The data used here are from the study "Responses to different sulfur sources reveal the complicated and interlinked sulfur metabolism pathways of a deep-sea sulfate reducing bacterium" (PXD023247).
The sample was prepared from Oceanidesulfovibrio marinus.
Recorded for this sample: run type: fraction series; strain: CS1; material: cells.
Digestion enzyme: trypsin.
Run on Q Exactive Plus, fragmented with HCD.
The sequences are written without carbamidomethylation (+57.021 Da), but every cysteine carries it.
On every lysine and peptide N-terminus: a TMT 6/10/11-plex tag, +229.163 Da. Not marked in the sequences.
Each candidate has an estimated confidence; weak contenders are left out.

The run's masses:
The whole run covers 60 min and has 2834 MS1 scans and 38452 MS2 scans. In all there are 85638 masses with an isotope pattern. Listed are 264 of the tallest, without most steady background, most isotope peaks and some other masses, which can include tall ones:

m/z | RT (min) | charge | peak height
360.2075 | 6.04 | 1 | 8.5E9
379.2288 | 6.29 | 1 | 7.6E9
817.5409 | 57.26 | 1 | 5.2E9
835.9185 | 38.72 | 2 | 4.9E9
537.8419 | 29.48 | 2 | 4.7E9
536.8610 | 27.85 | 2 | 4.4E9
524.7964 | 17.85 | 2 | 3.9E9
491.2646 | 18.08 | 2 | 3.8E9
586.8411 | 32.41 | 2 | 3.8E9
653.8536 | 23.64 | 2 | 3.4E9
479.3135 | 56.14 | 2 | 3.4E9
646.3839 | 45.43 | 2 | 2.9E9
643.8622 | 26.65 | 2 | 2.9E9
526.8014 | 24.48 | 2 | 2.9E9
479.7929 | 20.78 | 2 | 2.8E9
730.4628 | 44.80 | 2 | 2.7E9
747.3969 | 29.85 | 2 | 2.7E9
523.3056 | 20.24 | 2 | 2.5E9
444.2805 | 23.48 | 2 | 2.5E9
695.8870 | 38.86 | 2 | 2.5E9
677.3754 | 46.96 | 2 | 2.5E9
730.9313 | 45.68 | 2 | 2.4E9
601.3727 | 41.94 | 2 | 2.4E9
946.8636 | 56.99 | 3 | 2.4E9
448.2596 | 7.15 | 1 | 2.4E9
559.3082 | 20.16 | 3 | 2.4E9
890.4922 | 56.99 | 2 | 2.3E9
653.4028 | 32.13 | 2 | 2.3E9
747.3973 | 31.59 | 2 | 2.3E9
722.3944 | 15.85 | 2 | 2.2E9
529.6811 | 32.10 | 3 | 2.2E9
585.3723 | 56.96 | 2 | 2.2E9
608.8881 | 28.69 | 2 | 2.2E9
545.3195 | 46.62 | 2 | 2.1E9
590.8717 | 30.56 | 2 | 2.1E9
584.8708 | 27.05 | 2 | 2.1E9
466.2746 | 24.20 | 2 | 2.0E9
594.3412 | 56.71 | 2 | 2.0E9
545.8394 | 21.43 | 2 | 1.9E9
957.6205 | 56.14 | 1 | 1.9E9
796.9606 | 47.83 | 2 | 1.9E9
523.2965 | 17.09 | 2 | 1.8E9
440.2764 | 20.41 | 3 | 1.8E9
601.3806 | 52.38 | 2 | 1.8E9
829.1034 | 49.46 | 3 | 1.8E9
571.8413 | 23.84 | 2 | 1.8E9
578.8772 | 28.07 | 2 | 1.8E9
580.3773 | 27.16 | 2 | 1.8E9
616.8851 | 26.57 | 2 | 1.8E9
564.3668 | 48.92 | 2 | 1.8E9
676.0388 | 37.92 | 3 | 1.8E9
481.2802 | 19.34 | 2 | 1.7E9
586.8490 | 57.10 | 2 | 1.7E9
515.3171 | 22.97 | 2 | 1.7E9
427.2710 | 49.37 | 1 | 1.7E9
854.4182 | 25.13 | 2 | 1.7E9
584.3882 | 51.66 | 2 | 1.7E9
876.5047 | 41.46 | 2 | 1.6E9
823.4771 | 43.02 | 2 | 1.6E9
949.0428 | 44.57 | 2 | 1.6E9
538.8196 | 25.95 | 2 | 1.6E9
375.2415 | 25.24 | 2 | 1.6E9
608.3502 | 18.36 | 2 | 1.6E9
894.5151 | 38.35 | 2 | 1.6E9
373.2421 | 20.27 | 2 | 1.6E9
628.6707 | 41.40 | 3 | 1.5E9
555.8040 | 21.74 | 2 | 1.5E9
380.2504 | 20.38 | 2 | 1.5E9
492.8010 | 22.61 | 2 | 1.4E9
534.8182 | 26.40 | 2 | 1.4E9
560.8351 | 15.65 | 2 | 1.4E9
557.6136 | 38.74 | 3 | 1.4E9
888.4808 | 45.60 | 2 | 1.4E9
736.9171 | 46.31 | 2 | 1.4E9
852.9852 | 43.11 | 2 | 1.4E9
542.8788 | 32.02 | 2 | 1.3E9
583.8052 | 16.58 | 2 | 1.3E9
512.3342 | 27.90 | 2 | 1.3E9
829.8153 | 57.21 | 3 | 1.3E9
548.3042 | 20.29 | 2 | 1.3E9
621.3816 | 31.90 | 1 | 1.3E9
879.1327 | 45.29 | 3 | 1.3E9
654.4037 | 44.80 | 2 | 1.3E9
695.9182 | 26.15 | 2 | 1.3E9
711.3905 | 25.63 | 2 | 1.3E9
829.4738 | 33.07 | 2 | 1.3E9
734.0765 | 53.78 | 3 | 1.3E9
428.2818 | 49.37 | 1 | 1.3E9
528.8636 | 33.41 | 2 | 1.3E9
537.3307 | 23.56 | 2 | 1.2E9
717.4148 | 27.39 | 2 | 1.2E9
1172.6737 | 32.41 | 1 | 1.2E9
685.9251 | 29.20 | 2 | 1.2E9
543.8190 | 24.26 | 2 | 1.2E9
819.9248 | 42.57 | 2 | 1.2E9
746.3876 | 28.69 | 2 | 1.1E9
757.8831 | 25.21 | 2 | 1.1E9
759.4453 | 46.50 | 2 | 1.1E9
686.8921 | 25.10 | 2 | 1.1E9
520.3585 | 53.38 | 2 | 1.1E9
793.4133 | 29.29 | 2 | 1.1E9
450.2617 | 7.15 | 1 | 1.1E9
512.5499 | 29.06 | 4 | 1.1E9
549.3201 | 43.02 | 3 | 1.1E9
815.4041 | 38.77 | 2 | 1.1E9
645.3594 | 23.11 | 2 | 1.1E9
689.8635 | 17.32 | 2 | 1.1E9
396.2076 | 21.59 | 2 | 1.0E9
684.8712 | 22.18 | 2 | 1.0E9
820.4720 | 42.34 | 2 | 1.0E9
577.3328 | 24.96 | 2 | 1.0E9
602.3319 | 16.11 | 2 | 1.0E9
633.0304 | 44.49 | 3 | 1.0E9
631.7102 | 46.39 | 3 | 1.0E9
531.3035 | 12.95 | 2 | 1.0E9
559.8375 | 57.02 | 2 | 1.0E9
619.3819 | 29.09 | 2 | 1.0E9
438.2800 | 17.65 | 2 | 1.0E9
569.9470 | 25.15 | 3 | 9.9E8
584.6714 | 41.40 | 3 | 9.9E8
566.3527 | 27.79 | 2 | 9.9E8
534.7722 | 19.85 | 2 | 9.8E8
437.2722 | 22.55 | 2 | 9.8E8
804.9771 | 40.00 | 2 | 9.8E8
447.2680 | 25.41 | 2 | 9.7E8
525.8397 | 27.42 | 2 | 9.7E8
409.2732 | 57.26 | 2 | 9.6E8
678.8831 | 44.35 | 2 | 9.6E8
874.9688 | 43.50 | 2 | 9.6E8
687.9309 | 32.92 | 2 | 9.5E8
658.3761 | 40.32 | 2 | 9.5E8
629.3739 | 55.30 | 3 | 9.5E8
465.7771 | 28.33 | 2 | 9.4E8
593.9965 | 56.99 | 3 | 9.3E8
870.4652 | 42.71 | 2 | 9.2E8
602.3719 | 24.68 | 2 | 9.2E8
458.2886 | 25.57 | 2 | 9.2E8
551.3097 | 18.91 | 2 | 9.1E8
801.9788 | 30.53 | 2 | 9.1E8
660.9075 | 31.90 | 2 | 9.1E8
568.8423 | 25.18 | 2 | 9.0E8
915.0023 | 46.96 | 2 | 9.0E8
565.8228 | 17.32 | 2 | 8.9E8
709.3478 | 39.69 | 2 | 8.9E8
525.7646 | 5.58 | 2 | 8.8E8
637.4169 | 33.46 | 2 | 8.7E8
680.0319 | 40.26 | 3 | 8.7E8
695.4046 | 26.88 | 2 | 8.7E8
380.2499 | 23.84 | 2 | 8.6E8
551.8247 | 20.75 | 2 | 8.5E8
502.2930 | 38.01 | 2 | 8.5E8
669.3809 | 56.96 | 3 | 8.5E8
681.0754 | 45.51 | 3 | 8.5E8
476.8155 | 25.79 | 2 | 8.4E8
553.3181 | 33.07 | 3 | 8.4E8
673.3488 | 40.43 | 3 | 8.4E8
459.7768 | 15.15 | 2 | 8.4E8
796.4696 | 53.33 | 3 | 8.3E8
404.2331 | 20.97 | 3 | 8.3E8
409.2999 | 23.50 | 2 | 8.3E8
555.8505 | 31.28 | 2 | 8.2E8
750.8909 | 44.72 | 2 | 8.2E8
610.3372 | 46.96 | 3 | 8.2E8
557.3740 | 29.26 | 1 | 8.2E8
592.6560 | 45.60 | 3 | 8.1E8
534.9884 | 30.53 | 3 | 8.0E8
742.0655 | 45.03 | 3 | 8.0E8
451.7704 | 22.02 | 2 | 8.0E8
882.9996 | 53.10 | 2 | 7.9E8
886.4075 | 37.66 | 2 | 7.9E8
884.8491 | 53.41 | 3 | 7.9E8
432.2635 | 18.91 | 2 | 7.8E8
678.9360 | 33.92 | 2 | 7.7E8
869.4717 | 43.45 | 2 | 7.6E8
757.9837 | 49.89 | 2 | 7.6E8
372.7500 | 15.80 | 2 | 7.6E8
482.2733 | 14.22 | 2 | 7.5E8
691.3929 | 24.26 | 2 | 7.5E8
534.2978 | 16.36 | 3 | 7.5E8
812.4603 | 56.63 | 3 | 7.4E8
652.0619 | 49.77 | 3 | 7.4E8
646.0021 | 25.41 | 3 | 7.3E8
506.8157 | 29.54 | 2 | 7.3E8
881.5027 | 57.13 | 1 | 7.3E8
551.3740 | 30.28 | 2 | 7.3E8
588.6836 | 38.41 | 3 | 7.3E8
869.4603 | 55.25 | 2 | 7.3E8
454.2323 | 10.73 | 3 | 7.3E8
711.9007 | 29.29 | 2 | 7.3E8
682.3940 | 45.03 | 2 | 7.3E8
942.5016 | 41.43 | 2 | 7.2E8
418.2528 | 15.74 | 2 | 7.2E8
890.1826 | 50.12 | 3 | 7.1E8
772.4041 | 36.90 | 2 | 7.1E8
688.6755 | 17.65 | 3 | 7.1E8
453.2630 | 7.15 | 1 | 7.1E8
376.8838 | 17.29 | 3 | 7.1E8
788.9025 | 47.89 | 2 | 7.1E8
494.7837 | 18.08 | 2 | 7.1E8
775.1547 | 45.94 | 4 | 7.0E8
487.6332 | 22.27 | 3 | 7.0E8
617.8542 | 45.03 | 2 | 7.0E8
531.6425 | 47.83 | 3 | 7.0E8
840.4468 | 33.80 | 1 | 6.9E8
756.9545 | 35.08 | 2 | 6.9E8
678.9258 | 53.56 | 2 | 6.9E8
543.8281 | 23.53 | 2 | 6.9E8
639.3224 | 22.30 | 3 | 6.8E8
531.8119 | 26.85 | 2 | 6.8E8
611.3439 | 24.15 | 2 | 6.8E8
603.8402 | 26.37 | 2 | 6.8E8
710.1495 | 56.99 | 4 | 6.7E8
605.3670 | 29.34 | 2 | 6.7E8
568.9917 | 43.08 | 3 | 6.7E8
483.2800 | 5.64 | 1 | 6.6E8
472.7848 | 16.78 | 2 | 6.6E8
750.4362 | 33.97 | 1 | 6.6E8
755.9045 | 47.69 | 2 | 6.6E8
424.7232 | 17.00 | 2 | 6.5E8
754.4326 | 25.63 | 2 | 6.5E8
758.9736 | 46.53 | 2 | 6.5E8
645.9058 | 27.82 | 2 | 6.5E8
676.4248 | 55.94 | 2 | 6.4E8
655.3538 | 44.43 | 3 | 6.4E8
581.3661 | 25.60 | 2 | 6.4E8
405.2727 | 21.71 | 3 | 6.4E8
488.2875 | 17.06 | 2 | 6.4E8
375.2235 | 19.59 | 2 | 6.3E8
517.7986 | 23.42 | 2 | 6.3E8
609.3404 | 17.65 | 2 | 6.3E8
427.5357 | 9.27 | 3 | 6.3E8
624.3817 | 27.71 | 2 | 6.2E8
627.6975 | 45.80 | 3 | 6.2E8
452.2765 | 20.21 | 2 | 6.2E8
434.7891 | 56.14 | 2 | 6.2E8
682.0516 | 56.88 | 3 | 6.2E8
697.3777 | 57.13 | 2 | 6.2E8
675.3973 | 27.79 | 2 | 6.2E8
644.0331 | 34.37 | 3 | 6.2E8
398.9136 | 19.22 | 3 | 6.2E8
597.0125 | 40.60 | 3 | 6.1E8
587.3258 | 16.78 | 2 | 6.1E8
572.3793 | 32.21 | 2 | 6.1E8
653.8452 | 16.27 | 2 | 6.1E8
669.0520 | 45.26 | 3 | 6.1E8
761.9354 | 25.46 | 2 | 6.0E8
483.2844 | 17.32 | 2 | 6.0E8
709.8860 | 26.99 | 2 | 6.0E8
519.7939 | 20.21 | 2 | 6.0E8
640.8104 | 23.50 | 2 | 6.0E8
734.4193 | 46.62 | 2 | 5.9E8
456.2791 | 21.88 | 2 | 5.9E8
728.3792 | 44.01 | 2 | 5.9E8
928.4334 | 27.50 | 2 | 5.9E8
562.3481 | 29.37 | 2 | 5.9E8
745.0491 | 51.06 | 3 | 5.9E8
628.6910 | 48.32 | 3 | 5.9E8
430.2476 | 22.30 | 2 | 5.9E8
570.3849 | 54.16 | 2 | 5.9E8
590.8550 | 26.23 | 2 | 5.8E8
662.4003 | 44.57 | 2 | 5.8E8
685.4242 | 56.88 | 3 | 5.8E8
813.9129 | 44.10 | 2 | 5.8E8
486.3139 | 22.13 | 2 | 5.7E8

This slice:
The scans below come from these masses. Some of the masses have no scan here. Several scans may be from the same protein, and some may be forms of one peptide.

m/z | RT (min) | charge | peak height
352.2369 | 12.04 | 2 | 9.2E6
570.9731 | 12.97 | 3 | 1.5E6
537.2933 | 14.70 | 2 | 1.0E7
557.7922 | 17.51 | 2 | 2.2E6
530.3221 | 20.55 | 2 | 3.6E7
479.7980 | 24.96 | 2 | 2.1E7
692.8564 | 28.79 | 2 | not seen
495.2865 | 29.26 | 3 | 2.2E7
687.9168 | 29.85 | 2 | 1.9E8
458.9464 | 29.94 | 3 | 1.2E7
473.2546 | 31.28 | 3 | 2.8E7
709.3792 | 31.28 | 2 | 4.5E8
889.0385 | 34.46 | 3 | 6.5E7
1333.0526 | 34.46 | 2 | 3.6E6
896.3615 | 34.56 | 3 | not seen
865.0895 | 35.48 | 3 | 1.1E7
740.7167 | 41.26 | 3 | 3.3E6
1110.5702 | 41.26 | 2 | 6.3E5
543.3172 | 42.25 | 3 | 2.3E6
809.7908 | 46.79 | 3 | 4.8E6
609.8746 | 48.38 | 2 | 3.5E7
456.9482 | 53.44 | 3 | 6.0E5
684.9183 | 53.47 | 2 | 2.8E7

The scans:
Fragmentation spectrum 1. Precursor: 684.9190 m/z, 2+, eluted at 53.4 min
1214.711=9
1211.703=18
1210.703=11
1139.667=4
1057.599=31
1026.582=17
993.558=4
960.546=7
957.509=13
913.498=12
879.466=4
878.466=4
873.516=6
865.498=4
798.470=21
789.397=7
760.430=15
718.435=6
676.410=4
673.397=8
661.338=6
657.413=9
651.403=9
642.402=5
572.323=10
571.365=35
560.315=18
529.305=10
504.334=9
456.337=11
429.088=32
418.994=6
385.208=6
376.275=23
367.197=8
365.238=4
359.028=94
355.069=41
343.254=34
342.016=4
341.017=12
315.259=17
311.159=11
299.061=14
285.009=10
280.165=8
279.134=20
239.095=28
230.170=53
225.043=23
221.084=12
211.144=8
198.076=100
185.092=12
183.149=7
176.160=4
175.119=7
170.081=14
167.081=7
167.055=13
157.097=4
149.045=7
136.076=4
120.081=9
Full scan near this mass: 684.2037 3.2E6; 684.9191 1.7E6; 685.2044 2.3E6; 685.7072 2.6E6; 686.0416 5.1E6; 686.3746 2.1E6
Matched peaks:
mz,ion
376.275,y1+
504.334,y2+
651.403,y3+
798.470,y4+
913.498,y5+
1026.582,y6+
343.254,b1+
456.337,b2+
571.365,b3+
718.435,b4+
865.498,b5+
993.558,b6+
315.259,a1+
676.410,precursor-NH3++
120.081,immonium F
230.170,tag ion
Call: IIDFFQK - 0.99
Source protein: Glycosyltransferase (DQK91_00950, A0A6P1ZMK6)

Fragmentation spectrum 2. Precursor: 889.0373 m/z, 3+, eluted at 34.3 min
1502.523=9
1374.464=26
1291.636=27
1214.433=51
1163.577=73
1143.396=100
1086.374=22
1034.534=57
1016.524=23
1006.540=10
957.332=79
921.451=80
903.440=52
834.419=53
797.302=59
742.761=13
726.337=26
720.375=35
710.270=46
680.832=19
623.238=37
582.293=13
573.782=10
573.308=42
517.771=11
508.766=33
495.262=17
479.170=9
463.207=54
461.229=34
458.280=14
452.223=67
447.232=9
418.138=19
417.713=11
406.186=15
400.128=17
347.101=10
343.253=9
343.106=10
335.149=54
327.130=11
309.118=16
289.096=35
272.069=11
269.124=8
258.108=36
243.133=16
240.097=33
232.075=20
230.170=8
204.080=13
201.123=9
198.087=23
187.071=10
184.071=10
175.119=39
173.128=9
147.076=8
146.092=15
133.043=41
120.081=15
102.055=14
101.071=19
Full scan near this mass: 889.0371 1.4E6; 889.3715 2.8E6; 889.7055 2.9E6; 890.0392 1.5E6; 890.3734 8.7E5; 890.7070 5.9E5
Matched peaks:
mz,ion
175.119,y1+
335.149,y2+
406.186,y3+
463.207,y4+
623.238,y5+
710.270,y6+
797.302,y7+
957.332,y8+
479.170,y8++
1086.374,y9+
1143.396,y10+
1214.433,y11+
1374.464,y12+
1502.523,y13+
343.253,b1+
458.280,b2+
573.308,b3+
720.375,b4+
834.419,b5+
921.451,b6+
1034.534,b7+
1163.577,b8+
1291.636,b9+
742.761,y13-H2O++
903.440,b6-H2O+
1016.524,b7-H2O+
1006.540,a7+
173.128,int(SL-CO)
187.071,int(GE)
201.123,int(SL)
204.080,int(CA-CO)
232.075,int(CA)
240.097,int(EQ-H2O)
243.133,int(LE)
258.108,int(EQ)
289.096,int(QC)
347.101,int(GEC)
400.128,int(EQC-H2O)
418.138,int(EQC)
101.071,immonium Q
102.055,immonium E
120.081,immonium F
133.043,immonium C(cam)
230.170,tag ion
Call: IDDFNSLEQCAGECSSCGACR - 0.99
Source protein: 4Fe-4S dicluster domain-containing protein (E8L03_08560, A0ABX6NFQ7)

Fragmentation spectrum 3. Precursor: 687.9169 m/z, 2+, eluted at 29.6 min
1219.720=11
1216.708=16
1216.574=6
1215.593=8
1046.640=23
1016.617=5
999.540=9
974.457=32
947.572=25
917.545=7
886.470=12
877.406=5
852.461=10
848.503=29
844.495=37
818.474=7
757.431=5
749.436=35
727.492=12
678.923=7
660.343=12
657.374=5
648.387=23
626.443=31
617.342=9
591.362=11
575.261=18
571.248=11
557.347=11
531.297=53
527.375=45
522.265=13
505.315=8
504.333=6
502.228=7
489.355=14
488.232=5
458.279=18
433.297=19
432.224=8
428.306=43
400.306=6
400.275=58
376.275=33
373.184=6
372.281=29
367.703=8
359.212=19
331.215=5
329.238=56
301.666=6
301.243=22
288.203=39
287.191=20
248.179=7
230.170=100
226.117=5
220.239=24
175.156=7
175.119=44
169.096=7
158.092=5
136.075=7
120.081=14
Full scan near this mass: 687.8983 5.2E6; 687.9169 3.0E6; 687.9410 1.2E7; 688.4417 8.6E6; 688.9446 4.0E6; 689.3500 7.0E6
Matched peaks:
mz,ion
376.275,y1+
489.355,y2+
818.474,y5+
917.545,y6+
1016.617,y7+
359.212,b1+
458.279,b2+
557.347,b3+
757.431,b5+
886.470,b6+
999.540,b7+
331.215,a1+
230.170,tag ion
Call: EVVEAEIK - 0.90
Source protein: 4Fe-4S dicluster domain-containing protein (E8L03_08560, A0ABX6NFQ7)
Further peaks fit a co-eluting peptide: VVVVTGSAGK/2 at m/z 687.94, with b2+ 428.306, y2+ 433.297, y3+ 504.333, b3+ 527.375, y4+ 591.362, b4+ 626.443, y5+ 648.387, b5+ 727.492, y6+ 749.436, y7+ 848.503, y8+ 947.572, y9+ 1046.640

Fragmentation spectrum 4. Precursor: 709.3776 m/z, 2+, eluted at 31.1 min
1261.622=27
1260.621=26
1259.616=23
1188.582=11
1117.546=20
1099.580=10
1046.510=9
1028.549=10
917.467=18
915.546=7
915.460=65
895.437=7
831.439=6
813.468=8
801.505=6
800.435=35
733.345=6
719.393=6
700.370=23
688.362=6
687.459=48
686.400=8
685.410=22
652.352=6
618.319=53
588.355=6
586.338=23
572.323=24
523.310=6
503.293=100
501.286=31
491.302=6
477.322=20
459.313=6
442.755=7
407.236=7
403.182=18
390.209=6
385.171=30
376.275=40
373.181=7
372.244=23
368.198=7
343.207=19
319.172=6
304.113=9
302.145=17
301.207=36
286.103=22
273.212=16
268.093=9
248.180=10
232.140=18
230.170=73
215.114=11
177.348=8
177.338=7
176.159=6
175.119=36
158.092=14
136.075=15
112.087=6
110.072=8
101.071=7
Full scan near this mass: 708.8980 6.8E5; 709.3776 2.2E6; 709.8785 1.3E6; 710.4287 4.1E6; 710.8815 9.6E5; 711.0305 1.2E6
Matched peaks:
mz,ion
175.119,y1+
232.140,y2+
319.172,y3+
390.209,y4+
503.293,y5+
618.319,y6+
733.345,y7+
917.467,y9+
1046.510,y10+
1117.546,y11+
301.207,b1+
372.244,b2+
501.286,b3+
572.323,b4+
685.410,b5+
800.435,b6+
915.460,b7+
1028.549,b8+
1099.580,b9+
158.092,y1-NH3+
215.114,y2-NH3+
302.145,y3-NH3+
373.181,y4-NH3+
273.212,a1+
700.370,precursor-H2O++
112.087,immonium R-NH3
230.170,tag ion
Call: AAEAIDDLASGR - 0.99
Source protein: 4Fe-4S dicluster domain-containing protein (E8L03_08560, A0ABX6NFQ7)

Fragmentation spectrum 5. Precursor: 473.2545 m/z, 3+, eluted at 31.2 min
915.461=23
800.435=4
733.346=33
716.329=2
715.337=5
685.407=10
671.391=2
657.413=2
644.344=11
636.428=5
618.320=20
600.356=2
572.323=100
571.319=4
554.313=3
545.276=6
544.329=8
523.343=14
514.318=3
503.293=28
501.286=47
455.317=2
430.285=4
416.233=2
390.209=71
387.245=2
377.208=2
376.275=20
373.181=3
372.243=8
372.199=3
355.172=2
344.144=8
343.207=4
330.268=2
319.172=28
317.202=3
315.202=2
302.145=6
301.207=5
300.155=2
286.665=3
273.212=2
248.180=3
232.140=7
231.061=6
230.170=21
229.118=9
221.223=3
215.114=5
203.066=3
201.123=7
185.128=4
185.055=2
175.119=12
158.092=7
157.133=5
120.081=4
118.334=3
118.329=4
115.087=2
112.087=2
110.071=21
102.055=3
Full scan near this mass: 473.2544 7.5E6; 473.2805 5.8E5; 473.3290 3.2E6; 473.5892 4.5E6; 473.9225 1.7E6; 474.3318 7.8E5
Same neutral mass as scan 4, in a different charge state and at about the same time. Recurring here: scan 4's b7+, y1+, y2+, y3+, y4+, y5+, y6+ and y7+.
Matched peaks:
mz,ion
175.119,y1+
232.140,y2+
319.172,y3+
390.209,y4+
503.293,y5+
618.320,y6+
733.346,y7+
301.207,b1+
372.243,b2+
501.286,b3+
572.323,b4+
685.407,b5+
800.435,b6+
915.461,b7+
158.092,y1-NH3+
215.114,y2-NH3+
302.145,y3-NH3+
372.199,y4-H2O+
373.181,y4-NH3+
715.337,y7-H2O+
554.313,b4-H2O+
273.212,a1+
544.329,a4+
657.413,a5+
157.133,int(AI-CO)
185.128,int(AI)
201.123,int(ID-CO)
203.066,int(DD-CO)
229.118,int(ID)
231.061,int(DD)
300.155,int(AID)
344.144,int(IDD)
102.055,immonium E
112.087,immonium R-NH3
230.170,tag ion
Call: AAEAIDDLASGR - 0.99
Source protein: 4Fe-4S dicluster domain-containing protein (E8L03_08560, A0ABX6NFQ7)

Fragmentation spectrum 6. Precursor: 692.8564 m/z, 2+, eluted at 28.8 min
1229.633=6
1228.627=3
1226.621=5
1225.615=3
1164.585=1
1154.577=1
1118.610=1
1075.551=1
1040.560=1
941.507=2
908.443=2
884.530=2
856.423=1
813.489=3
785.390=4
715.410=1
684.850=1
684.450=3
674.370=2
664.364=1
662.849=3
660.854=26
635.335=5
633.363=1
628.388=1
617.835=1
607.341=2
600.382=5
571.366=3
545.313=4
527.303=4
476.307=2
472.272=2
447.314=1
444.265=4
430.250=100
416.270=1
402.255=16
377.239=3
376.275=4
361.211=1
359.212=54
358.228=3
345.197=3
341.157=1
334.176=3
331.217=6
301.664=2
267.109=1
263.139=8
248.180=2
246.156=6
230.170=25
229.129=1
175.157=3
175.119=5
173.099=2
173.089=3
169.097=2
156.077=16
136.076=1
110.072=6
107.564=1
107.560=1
Matched peaks:
mz,ion
156.077,y1+
341.157,y3+
359.212,b1+
571.366,b3+
684.450,b4+
813.489,b5+
884.530,b6+
1229.633,b9+
267.109,y2-NH3+
331.217,a1+
110.072,immonium H
230.170,tag ion
Call: ELVIEACGQH - 0.99
Source protein: 4Fe-4S dicluster domain-containing protein (E8L03_08560, A0ABX6NFQ7)

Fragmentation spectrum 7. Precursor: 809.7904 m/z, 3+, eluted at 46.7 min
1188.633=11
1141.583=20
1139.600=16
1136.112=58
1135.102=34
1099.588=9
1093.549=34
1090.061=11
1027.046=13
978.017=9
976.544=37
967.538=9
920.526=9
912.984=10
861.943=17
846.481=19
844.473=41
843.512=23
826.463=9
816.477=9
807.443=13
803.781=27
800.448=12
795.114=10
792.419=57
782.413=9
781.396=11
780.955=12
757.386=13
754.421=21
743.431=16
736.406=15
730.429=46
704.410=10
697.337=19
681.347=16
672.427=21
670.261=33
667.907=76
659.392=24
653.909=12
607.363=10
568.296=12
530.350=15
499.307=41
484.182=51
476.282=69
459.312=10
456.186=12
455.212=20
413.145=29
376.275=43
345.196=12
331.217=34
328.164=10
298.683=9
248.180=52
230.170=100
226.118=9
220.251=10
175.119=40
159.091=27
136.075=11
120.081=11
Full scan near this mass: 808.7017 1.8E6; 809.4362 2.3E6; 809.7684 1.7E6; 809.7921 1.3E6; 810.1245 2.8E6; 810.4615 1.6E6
Matched peaks:
mz,ion
175.119,y1+
476.282,y4+
1093.549,y9+
754.421,y11++
846.481,y13++
967.538,y15++
331.217,b1+
607.363,b3+
736.406,b4+
807.443,b5+
920.526,b6+
667.907,b8++
780.955,b10++
976.544,b13++
659.392,b8-NH3++
803.781,precursor-H2O+++
136.075,immonium Y
230.170,tag ion
Call: TYLEAIGKPELYDSLTR - 0.99
Source protein: 4Fe-4S dicluster domain-containing protein (E8L03_08560, A0ABX6NFQ7)

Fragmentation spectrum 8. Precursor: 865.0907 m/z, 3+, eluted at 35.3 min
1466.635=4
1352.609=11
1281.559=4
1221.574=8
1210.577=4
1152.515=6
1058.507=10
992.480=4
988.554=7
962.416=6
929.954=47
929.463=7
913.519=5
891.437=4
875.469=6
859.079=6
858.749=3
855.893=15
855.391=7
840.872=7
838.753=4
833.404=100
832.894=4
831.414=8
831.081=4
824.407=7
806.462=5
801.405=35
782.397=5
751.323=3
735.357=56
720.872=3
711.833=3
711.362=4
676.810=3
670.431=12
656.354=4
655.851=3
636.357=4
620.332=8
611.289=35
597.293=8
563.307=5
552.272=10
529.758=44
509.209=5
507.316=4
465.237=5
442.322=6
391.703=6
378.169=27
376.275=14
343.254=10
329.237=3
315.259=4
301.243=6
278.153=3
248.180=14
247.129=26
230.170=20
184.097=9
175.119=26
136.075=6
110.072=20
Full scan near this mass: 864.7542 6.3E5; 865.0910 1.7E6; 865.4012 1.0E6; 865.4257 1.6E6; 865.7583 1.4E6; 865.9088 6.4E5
Matched peaks:
mz,ion
175.119,y1+
735.357,y5+
552.272,y8++
711.833,y11++
840.872,y13++
962.416,y16++
343.254,b1+
442.322,b2+
670.431,b4+
913.519,b7+
929.954,b15++
315.259,a1+
859.079,precursor-H2O+++
110.072,immonium H
136.075,immonium Y
230.170,tag ion
Call: IVLDGADEEFGDRPDPYYHR - 0.90
Source protein: Glycosyltransferase (DQK91_00950, A0A6P1ZMK6)

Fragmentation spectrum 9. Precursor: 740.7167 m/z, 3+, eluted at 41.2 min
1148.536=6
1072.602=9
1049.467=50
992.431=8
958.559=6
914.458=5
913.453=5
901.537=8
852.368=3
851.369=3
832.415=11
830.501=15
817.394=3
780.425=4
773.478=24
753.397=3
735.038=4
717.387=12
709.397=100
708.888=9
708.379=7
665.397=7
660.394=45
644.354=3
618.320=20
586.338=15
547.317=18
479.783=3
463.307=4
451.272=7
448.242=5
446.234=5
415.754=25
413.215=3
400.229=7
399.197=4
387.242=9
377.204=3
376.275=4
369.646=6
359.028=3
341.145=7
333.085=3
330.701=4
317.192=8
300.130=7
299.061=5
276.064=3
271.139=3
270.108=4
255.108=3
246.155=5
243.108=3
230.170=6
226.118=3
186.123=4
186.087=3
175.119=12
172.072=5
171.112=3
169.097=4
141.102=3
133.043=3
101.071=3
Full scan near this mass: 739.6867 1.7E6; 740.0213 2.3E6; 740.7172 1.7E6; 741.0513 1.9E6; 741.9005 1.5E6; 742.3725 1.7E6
Matched peaks:
mz,ion
175.119,y1+
246.155,y2+
317.192,y3+
446.234,y4+
618.320,y6+
717.387,y7+
832.415,y8+
1049.467,y10+
1148.536,y11+
448.242,b2+
660.394,b4+
773.478,b5+
830.501,b6+
901.537,b7+
958.559,b8+
1072.602,b9+
735.038,precursor-NH3+++
171.112,int(IG)
172.072,int(GN)
186.087,int(GAG)
243.108,int(AGN)
271.139,int(GNV)
276.064,int(CD)
300.130,int(GAGN)
333.085,int(GCD)
133.043,immonium C(cam)
230.170,tag ion
Call: SMVIIGAGNVGCDVATEAAR - 0.99
Source protein: 4Fe-4S dicluster domain-containing protein (E8L03_08560, A0ABX6NFQ7)

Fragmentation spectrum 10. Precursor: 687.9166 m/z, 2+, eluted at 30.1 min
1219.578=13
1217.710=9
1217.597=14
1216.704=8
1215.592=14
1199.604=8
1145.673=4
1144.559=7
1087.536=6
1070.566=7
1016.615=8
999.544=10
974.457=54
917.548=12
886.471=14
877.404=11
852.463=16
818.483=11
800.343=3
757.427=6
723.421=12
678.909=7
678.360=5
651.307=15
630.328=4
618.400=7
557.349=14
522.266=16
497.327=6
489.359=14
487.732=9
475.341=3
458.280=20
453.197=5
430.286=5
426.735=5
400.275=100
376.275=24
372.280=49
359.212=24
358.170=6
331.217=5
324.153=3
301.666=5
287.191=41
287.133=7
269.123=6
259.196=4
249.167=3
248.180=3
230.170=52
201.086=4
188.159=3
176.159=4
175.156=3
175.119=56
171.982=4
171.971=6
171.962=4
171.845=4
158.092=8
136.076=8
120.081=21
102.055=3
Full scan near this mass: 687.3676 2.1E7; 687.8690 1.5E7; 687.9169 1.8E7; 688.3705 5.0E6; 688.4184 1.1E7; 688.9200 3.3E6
Same precursor as scan 3. Shared peaks include scan 3's b5+, b6+, b7+, y1+, y2+, y5+, y6+ and y7+.
Matched peaks:
mz,ion
376.275,y1+
489.359,y2+
618.400,y3+
818.483,y5+
917.548,y6+
1016.615,y7+
359.212,b1+
458.280,b2+
557.349,b3+
757.427,b5+
886.471,b6+
999.544,b7+
331.217,a1+
430.286,a2+
678.909,precursor-H2O++
102.055,immonium E
230.170,tag ion
Call: EVVEAEIK - 0.99
Source protein: 4Fe-4S dicluster domain-containing protein (E8L03_08560, A0ABX6NFQ7)
Further peaks fit a co-eluting peptide: GLPPEEFAER/2 at m/z 687.37, with y1+ 175.119, b2+ 400.275, b3+ 497.327, y4+ 522.266, y5+ 651.307, b5+ 723.421, b6+ 852.463, y7+ 877.404, y8+ 974.457, b8+ 1070.566, y9+ 1087.536, b9+ 1199.604

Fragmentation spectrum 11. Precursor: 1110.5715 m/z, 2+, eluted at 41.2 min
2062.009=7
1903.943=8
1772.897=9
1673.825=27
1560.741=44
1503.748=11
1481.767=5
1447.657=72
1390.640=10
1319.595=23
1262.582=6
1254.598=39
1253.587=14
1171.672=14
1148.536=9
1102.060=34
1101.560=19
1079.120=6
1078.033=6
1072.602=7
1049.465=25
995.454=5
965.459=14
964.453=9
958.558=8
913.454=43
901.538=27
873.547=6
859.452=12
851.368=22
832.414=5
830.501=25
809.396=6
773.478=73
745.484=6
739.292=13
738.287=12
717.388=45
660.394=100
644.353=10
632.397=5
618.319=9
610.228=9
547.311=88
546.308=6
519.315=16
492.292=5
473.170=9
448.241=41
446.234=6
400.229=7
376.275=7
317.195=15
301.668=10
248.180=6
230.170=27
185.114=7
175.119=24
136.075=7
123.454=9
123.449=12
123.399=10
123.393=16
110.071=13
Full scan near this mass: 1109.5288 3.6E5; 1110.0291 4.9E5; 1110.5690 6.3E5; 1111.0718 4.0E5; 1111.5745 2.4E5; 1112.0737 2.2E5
The same neutral mass as scan 9, in a different charge state and at about the same time. Recurring here: that scan's y1+, y3+, y4+, y6+, y7+, y8+, y10+ and y11+.
Matched peaks:
mz,ion
175.119,y1+
317.195,y3+
446.234,y4+
618.319,y6+
717.388,y7+
832.414,y8+
1049.465,y10+
1148.536,y11+
1262.582,y12+
1319.595,y13+
1390.640,y14+
1447.657,y15+
1560.741,y16+
1772.897,y18+
448.241,b2+
547.311,b3+
660.394,b4+
773.478,b5+
830.501,b6+
901.538,b7+
958.558,b8+
1072.602,b9+
1171.672,b10+
1503.748,b13+
1903.943,b17+
519.315,a3+
632.397,a4+
745.484,a5+
873.547,a7+
1101.560,precursor-H2O++
1102.060,precursor-NH3++
230.170,tag ion
Call: SMVIIGAGNVGCDVATEAAR - 0.99
Source protein: 4Fe-4S dicluster domain-containing protein (E8L03_08560, A0ABX6NFQ7)

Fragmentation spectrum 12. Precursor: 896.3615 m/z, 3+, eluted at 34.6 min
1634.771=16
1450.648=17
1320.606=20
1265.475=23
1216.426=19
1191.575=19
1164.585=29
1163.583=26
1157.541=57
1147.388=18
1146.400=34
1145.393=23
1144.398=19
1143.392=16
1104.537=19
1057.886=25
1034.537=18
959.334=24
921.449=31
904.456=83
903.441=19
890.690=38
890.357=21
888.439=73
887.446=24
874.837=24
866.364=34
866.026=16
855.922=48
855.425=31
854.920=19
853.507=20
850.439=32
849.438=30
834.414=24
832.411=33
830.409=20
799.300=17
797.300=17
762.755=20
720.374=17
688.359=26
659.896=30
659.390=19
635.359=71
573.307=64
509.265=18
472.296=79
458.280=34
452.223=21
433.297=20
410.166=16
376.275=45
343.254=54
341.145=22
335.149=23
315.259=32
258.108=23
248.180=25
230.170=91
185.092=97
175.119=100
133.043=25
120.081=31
Compared with scan 2, this peptide measures about 21.97 Da heavier. The peaks in common include that scan's b4+, b5+, b6+, b7+, b8+, y1+, y2+ and y7+.
Matched peaks:
mz,ion
175.119,y1+
335.149,y2+
797.300,y7+
762.755,y13++
1057.886,y18++
343.254,b1+
458.280,b2+
573.307,b3+
720.374,b4+
834.414,b5+
921.449,b6+
1034.537,b7+
1163.583,b8+
903.441,b6-H2O+
315.259,a1+
890.357,precursor-H2O+++
890.690,precursor-NH3+++
120.081,immonium F
133.043,immonium C(cam)
230.170,tag ion
1164.585,b8+ isotope
Call: IDDFNSLEQCAGECSSCGACR with a sodium ion in place of a proton (+21.982 Da); the site is not settled - 0.90
Source protein: 4Fe-4S dicluster domain-containing protein (E8L03_08560, A0ABX6NFQ7)

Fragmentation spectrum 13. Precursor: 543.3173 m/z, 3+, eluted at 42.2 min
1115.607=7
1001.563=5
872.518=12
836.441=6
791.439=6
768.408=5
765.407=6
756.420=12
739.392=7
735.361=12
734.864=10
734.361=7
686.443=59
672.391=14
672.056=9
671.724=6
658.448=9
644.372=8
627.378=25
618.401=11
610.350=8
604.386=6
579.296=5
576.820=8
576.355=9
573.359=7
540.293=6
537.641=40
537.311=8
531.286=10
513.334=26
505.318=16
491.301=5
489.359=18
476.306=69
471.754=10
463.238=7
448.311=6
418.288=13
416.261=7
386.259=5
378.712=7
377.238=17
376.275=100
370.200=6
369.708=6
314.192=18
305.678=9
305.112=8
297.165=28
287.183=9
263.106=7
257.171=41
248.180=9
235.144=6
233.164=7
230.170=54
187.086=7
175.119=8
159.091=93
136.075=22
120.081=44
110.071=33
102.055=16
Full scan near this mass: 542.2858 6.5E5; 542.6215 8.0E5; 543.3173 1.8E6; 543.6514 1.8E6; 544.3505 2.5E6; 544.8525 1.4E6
Matched peaks:
mz,ion
376.275,y1+
513.334,y2+
257.171,y2++
627.378,y3+
314.192,y3++
756.420,y4+
378.712,y4++
471.754,y5++
576.820,y7++
377.238,b1+
476.306,b2+
573.359,b3+
686.443,b4+
872.518,b5+
1001.563,b6+
1115.607,b7+
610.350,y3-NH3+
305.678,y3-NH3++
739.392,y4-NH3+
369.708,y4-H2O++
370.200,y4-NH3++
463.238,y5-NH3++
448.311,a2+
658.448,a4+
537.311,precursor-H2O+++
537.641,precursor-NH3+++
102.055,immonium E
110.071,immonium H
120.081,immonium F
159.091,immonium W
230.170,tag ion
Call: FVPLWENHK - 0.99
Source protein: 4Fe-4S dicluster domain-containing protein (E8L03_08560, A0ABX6NFQ7)

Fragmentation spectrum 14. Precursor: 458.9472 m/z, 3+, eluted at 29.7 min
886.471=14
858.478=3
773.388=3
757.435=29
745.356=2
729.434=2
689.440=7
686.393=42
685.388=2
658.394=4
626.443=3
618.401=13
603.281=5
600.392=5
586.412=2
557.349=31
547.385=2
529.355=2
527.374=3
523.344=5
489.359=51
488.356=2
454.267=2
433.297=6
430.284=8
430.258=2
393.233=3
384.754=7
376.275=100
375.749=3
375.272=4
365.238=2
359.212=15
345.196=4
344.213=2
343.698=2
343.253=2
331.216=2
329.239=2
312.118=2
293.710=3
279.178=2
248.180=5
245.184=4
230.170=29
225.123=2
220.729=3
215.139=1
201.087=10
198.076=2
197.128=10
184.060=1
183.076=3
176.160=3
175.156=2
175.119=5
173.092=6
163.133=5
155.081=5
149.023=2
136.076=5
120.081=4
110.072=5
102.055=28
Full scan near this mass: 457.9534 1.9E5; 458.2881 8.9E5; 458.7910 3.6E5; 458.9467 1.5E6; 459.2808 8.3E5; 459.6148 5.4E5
The same neutral mass as scan 3, at another charge and at about the same time. Shared peaks include scan 3's b1+, b3+, b5+, b6+, y1+ and y2+.
Matched peaks:
mz,ion
376.275,y1+
489.359,y2+
245.184,y2++
618.401,y3+
689.440,y4+
359.212,b1+
557.349,b3+
686.393,b4+
757.435,b5+
886.471,b6+
600.392,y3-H2O+
331.216,a1+
430.284,a2+
529.355,a3+
658.394,a4+
729.434,a5+
858.478,a6+
173.092,int(EA-CO)
183.076,int(EA-H2O)
201.087,int(EA)
102.055,immonium E
230.170,tag ion
Call: EVVEAEIK - 0.99
Source protein: 4Fe-4S dicluster domain-containing protein (E8L03_08560, A0ABX6NFQ7)

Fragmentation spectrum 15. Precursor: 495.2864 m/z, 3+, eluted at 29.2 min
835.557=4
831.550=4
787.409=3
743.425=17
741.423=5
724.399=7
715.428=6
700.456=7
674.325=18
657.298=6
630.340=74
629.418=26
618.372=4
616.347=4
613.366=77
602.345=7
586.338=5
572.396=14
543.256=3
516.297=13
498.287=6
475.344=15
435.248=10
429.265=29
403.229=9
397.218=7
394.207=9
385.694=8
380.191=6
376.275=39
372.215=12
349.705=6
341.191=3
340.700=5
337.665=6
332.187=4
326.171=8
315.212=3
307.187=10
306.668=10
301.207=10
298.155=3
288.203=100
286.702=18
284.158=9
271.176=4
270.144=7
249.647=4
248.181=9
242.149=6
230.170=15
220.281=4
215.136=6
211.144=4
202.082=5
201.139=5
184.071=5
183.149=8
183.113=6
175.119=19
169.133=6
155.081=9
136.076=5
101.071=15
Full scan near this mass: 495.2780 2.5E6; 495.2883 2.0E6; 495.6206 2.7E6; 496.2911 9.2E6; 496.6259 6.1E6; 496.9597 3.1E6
Matched peaks:
mz,ion
175.119,y1+
288.203,y2+
403.229,y3+
613.366,y5+
307.187,y5++
741.423,y6+
301.207,b1+
429.265,b2+
516.297,b3+
630.340,b4+
743.425,b5+
271.176,y2-NH3+
724.399,y6-NH3+
498.287,b3-H2O+
602.345,a4+
715.428,a5+
183.149,int(PI-CO)
184.071,int(SN-H2O)
202.082,int(SN)
211.144,int(PI)
242.149,int(LQ)
326.171,int(PID)
101.071,immonium Q
230.170,tag ion
Call: AQSNLQPIDIR - 0.99
Source protein: 4Fe-4S dicluster domain-containing protein (E8L03_08560, A0ABX6NFQ7)

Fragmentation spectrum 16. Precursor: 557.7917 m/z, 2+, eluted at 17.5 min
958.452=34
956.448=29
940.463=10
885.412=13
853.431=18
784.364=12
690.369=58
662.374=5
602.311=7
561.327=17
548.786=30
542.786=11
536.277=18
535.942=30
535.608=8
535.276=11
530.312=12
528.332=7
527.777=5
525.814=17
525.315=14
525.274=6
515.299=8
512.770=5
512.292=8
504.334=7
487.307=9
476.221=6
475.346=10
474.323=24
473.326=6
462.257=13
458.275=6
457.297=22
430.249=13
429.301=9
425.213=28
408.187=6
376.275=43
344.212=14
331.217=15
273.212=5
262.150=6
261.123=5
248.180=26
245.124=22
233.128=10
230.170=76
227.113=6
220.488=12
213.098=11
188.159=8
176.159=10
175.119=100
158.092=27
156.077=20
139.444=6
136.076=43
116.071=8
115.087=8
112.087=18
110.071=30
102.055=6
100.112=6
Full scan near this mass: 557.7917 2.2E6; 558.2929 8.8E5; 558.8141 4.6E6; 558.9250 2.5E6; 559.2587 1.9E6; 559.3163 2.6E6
Matched peaks:
mz,ion
175.119,y1+
262.150,y2+
425.213,y3+
784.364,y6+
331.217,b1+
462.257,b2+
561.327,b3+
690.369,b4+
853.431,b5+
940.463,b6+
158.092,y1-NH3+
245.124,y2-NH3+
408.187,y3-NH3+
662.374,a4+
548.786,precursor-H2O++
102.055,immonium E
112.087,immonium R-NH3
136.076,immonium Y
230.170,tag ion
Call: TMVEYSR - 0.99
Source protein: 4Fe-4S dicluster domain-containing protein (E8L03_08560, A0ABX6NFQ7)

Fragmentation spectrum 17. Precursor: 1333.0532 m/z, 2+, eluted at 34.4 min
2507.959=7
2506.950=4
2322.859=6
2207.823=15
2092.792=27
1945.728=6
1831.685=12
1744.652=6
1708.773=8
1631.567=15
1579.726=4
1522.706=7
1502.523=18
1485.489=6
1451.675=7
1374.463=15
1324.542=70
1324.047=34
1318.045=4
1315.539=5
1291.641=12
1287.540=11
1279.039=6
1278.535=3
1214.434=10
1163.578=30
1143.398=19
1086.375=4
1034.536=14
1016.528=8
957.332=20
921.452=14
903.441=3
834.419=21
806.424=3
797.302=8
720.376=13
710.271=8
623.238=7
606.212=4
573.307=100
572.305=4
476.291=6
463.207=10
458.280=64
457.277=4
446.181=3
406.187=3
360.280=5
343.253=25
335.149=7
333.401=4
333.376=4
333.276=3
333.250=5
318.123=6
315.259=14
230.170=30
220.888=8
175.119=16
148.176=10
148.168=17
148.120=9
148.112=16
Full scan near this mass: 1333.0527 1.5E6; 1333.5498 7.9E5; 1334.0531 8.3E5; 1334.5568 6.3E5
The same neutral mass as scan 2, in a different charge state and at about the same time. Recurring here: that scan's y6+, y7+, y8+, y9+, y10+, y11+, y12+ and y13+.
Matched peaks:
mz,ion
175.119,y1+
335.149,y2+
406.187,y3+
463.207,y4+
623.238,y5+
710.271,y6+
797.302,y7+
957.332,y8+
1086.375,y9+
1143.398,y10+
1214.434,y11+
1374.463,y12+
1502.523,y13+
1631.567,y14+
1744.652,y15+
1831.685,y16+
1945.728,y17+
2092.792,y18+
2207.823,y19+
2322.859,y20+
343.253,b1+
458.280,b2+
573.307,b3+
720.376,b4+
834.419,b5+
921.452,b6+
1034.536,b7+
1163.578,b8+
1291.641,b9+
1451.675,b10+
1522.706,b11+
1579.726,b12+
1708.773,b13+
318.123,y2-NH3+
446.181,y4-NH3+
606.212,y5-NH3+
1485.489,y13-NH3+
903.441,b6-H2O+
1016.528,b7-H2O+
315.259,a1+
806.424,a5+
1324.047,precursor-H2O++
1324.542,precursor-NH3++
230.170,tag ion
Call: IDDFNSLEQCAGECSSCGACR - 0.99
Source protein: 4Fe-4S dicluster domain-containing protein (E8L03_08560, A0ABX6NFQ7)

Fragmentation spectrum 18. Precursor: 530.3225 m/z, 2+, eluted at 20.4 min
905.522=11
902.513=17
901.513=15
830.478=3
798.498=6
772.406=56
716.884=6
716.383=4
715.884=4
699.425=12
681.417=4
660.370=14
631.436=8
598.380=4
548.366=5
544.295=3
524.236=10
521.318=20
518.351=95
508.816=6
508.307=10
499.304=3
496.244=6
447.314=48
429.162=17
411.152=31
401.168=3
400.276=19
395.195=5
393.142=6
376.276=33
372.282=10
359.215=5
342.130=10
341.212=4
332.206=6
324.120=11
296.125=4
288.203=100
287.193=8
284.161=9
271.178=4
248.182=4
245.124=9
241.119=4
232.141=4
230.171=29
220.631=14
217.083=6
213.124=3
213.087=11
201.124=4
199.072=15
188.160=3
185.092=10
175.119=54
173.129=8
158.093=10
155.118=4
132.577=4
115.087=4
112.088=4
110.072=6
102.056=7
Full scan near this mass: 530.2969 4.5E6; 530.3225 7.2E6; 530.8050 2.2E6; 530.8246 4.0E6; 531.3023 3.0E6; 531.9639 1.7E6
Matched peaks:
mz,ion
175.119,y1+
660.370,y6+
287.193,b1+
400.276,b2+
598.380,b4+
699.425,b5+
798.498,b6+
158.093,y1-NH3+
245.124,y2-NH3+
681.417,b5-H2O+
372.282,a2+
521.318,precursor-H2O++
112.088,immonium R-NH3
230.171,tag ion
Call: GLPTTVSR - 0.99
Source protein: Tetratricopeptide repeat protein (DQK91_19970, A0A6P1ZDE5)

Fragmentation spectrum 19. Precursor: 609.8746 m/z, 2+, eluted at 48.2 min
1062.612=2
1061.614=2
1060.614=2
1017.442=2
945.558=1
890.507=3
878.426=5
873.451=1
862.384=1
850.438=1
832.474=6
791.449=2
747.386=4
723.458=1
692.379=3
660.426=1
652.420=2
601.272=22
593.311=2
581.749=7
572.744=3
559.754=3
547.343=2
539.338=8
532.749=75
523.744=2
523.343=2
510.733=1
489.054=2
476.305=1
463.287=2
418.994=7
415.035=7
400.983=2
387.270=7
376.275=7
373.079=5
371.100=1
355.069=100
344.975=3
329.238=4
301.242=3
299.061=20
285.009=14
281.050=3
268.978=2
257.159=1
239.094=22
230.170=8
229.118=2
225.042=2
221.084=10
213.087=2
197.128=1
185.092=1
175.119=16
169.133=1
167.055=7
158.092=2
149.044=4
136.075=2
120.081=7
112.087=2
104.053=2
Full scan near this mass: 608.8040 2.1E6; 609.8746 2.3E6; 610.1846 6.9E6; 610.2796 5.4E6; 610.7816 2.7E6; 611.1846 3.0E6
Matched peaks:
mz,ion
175.119,y1+
387.270,y3+
890.507,y8+
329.238,b1+
476.305,b2+
547.343,b3+
660.426,b4+
832.474,b6+
945.558,b7+
158.092,y1-NH3+
257.159,y2-NH3+
301.242,a1+
112.087,immonium R-NH3
120.081,immonium F
230.170,tag ion
Call: VFAIGDIVR - 0.85
Source protein: 4Fe-4S dicluster domain-containing protein (E8L03_08560, A0ABX6NFQ7)

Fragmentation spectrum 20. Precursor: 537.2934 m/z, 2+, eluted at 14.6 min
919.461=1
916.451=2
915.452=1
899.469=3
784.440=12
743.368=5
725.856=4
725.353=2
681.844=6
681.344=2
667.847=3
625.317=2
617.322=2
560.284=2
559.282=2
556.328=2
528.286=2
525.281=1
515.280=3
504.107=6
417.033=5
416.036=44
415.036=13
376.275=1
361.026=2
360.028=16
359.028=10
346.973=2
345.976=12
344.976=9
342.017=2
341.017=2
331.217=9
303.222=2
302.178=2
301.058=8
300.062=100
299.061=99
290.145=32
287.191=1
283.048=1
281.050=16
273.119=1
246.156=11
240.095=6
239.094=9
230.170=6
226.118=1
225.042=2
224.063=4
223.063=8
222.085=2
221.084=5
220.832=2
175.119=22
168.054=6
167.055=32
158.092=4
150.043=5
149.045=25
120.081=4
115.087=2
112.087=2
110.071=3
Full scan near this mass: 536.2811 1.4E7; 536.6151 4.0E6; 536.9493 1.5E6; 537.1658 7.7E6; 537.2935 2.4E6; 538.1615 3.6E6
Matched peaks:
mz,ion
175.119,y1+
290.145,y2+
743.368,y6+
331.217,b1+
556.328,b3+
784.440,b5+
899.469,b6+
158.092,y1-NH3+
273.119,y2-NH3+
725.353,y6-H2O+
303.222,a1+
528.286,precursor-H2O++
112.087,immonium R-NH3
230.170,tag ion
Call: TPQLDDR - 0.90
Source protein: Glycosyltransferase (DQK91_00950, A0A6P1ZMK6)

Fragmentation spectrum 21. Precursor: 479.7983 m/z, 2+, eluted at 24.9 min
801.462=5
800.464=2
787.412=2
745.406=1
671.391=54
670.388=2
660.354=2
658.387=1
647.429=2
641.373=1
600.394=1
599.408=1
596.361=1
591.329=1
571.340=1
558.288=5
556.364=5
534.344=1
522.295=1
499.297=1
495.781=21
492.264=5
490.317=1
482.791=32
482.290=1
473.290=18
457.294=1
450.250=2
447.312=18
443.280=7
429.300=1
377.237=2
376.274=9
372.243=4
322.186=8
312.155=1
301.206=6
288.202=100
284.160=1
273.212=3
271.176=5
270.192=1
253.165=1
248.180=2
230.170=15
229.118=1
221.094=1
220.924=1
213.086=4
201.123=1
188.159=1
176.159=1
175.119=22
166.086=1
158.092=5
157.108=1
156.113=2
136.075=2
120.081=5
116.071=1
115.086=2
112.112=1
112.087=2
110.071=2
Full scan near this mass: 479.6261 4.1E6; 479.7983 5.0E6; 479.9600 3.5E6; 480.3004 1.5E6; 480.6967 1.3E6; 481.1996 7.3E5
Matched peaks:
mz,ion
175.119,y1+
288.202,y2+
658.387,y6+
301.206,b1+
372.243,b2+
443.280,b3+
556.364,b4+
671.391,b5+
157.108,y1-H2O+
158.092,y1-NH3+
270.192,y2-H2O+
271.176,y2-NH3+
273.212,a1+
201.123,int(LD-CO)
229.118,int(LD)
112.087,immonium R-NH3
230.170,tag ion
Call: AAALDIR - 0.80
Source protein: ATP-dependent DNA ligase (DQK91_17135, A0A6P1ZCJ7), if the peptide is right

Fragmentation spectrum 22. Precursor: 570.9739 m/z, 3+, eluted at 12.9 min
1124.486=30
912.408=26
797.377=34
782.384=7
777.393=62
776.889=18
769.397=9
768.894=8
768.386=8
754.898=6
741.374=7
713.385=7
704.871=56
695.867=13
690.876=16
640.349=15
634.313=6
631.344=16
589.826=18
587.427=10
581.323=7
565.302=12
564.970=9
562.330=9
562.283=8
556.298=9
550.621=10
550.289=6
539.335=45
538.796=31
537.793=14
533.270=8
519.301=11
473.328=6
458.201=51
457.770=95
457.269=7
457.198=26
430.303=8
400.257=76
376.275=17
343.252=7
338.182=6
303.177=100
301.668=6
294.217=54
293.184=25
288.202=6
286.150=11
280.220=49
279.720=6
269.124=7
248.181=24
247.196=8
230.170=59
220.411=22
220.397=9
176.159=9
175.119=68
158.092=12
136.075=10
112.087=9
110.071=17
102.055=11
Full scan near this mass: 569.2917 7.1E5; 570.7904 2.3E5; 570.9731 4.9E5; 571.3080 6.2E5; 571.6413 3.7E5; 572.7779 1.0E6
Matched peaks:
mz,ion
175.119,y1+
303.177,y2+
533.270,y4+
634.313,y5+
797.377,y6+
912.408,y7+
1124.486,y9+
587.427,b1+
294.217,b1++
400.257,b3++
457.770,b4++
589.826,b6++
640.349,b7++
704.871,b8++
768.894,b9++
158.092,y1-NH3+
286.150,y2-NH3+
631.344,b7-H2O++
695.867,b8-H2O++
564.970,precursor-H2O+++
565.302,precursor-NH3+++
102.055,immonium E
112.087,immonium R-NH3
136.075,immonium Y
230.170,tag ion
769.397,b9++ isotope
Call: KPDDYTTEQR - 0.99
Source protein: ATP-dependent DNA ligase (DQK91_17135, A0A6P1ZCJ7)

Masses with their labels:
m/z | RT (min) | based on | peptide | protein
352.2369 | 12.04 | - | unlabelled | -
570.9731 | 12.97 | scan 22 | KPDDYTTEQR | ATP-dependent DNA ligase (A0A6P1ZCJ7)
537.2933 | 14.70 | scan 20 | TPQLDDR | Glycosyltransferase (A0A6P1ZMK6)
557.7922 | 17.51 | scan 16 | TMVEYSR | 4Fe-4S dicluster domain-containing protein (A0ABX6NFQ7)
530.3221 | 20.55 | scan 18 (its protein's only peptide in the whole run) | GLPTTVSR | Tetratricopeptide repeat protein (A0A6P1ZDE5) (rests on one peptide)
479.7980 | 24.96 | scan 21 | AAALDIR (uncertain) | ATP-dependent DNA ligase (A0A6P1ZCJ7), if the peptide is right
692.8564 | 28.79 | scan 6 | ELVIEACGQH | 4Fe-4S dicluster domain-containing protein (A0ABX6NFQ7)
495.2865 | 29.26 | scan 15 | AQSNLQPIDIR | 4Fe-4S dicluster domain-containing protein (A0ABX6NFQ7)
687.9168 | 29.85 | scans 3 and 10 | EVVEAEIK | 4Fe-4S dicluster domain-containing protein (A0ABX6NFQ7)
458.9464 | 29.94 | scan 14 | EVVEAEIK | 4Fe-4S dicluster domain-containing protein (A0ABX6NFQ7)
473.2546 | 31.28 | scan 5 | AAEAIDDLASGR | 4Fe-4S dicluster domain-containing protein (A0ABX6NFQ7)
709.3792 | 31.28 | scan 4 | AAEAIDDLASGR | 4Fe-4S dicluster domain-containing protein (A0ABX6NFQ7)
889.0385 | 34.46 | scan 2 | IDDFNSLEQCAGECSSCGACR | 4Fe-4S dicluster domain-containing protein (A0ABX6NFQ7)
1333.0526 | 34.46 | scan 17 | IDDFNSLEQCAGECSSCGACR | 4Fe-4S dicluster domain-containing protein (A0ABX6NFQ7)
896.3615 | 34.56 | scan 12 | IDDFNSLEQCAGECSSCGACR and a sodium ion in place of a proton (+21.982 Da), position not fixed by the fragments | 4Fe-4S dicluster domain-containing protein (A0ABX6NFQ7)
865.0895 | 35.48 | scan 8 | IVLDGADEEFGDRPDPYYHR | Glycosyltransferase (A0A6P1ZMK6)
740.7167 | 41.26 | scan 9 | SMVIIGAGNVGCDVATEAAR | 4Fe-4S dicluster domain-containing protein (A0ABX6NFQ7)
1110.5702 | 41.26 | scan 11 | SMVIIGAGNVGCDVATEAAR | 4Fe-4S dicluster domain-containing protein (A0ABX6NFQ7)
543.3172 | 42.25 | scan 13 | FVPLWENHK | 4Fe-4S dicluster domain-containing protein (A0ABX6NFQ7)
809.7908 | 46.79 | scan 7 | TYLEAIGKPELYDSLTR | 4Fe-4S dicluster domain-containing protein (A0ABX6NFQ7)
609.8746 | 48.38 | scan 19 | VFAIGDIVR | 4Fe-4S dicluster domain-containing protein (A0ABX6NFQ7)
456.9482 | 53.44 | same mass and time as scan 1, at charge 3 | IIDFFQK | Glycosyltransferase (A0A6P1ZMK6)
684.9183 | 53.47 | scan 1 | IIDFFQK | Glycosyltransferase (A0A6P1ZMK6)

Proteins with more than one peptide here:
- Scans 1, 8 and 20: 3 peptides of Glycosyltransferase (DQK91_00950, A0A6P1ZMK6). These scans cover residues 299-305, 421-427 and 504-523 of its 547 residues.
- Scans 2, 3, 4, 5, 6, 7, 9, 10, 11, 12, 13, 14, 15, 16, 17 and 19: 10 peptides of 4Fe-4S dicluster domain-containing protein (E8L03_08560, A0ABX6NFQ7). These scans cover residues 35-44, 222-238, 300-308, 368-378, 448-455, 525-544, 639-647, 661-672, 680-686 and 696-716 of its 773 residues.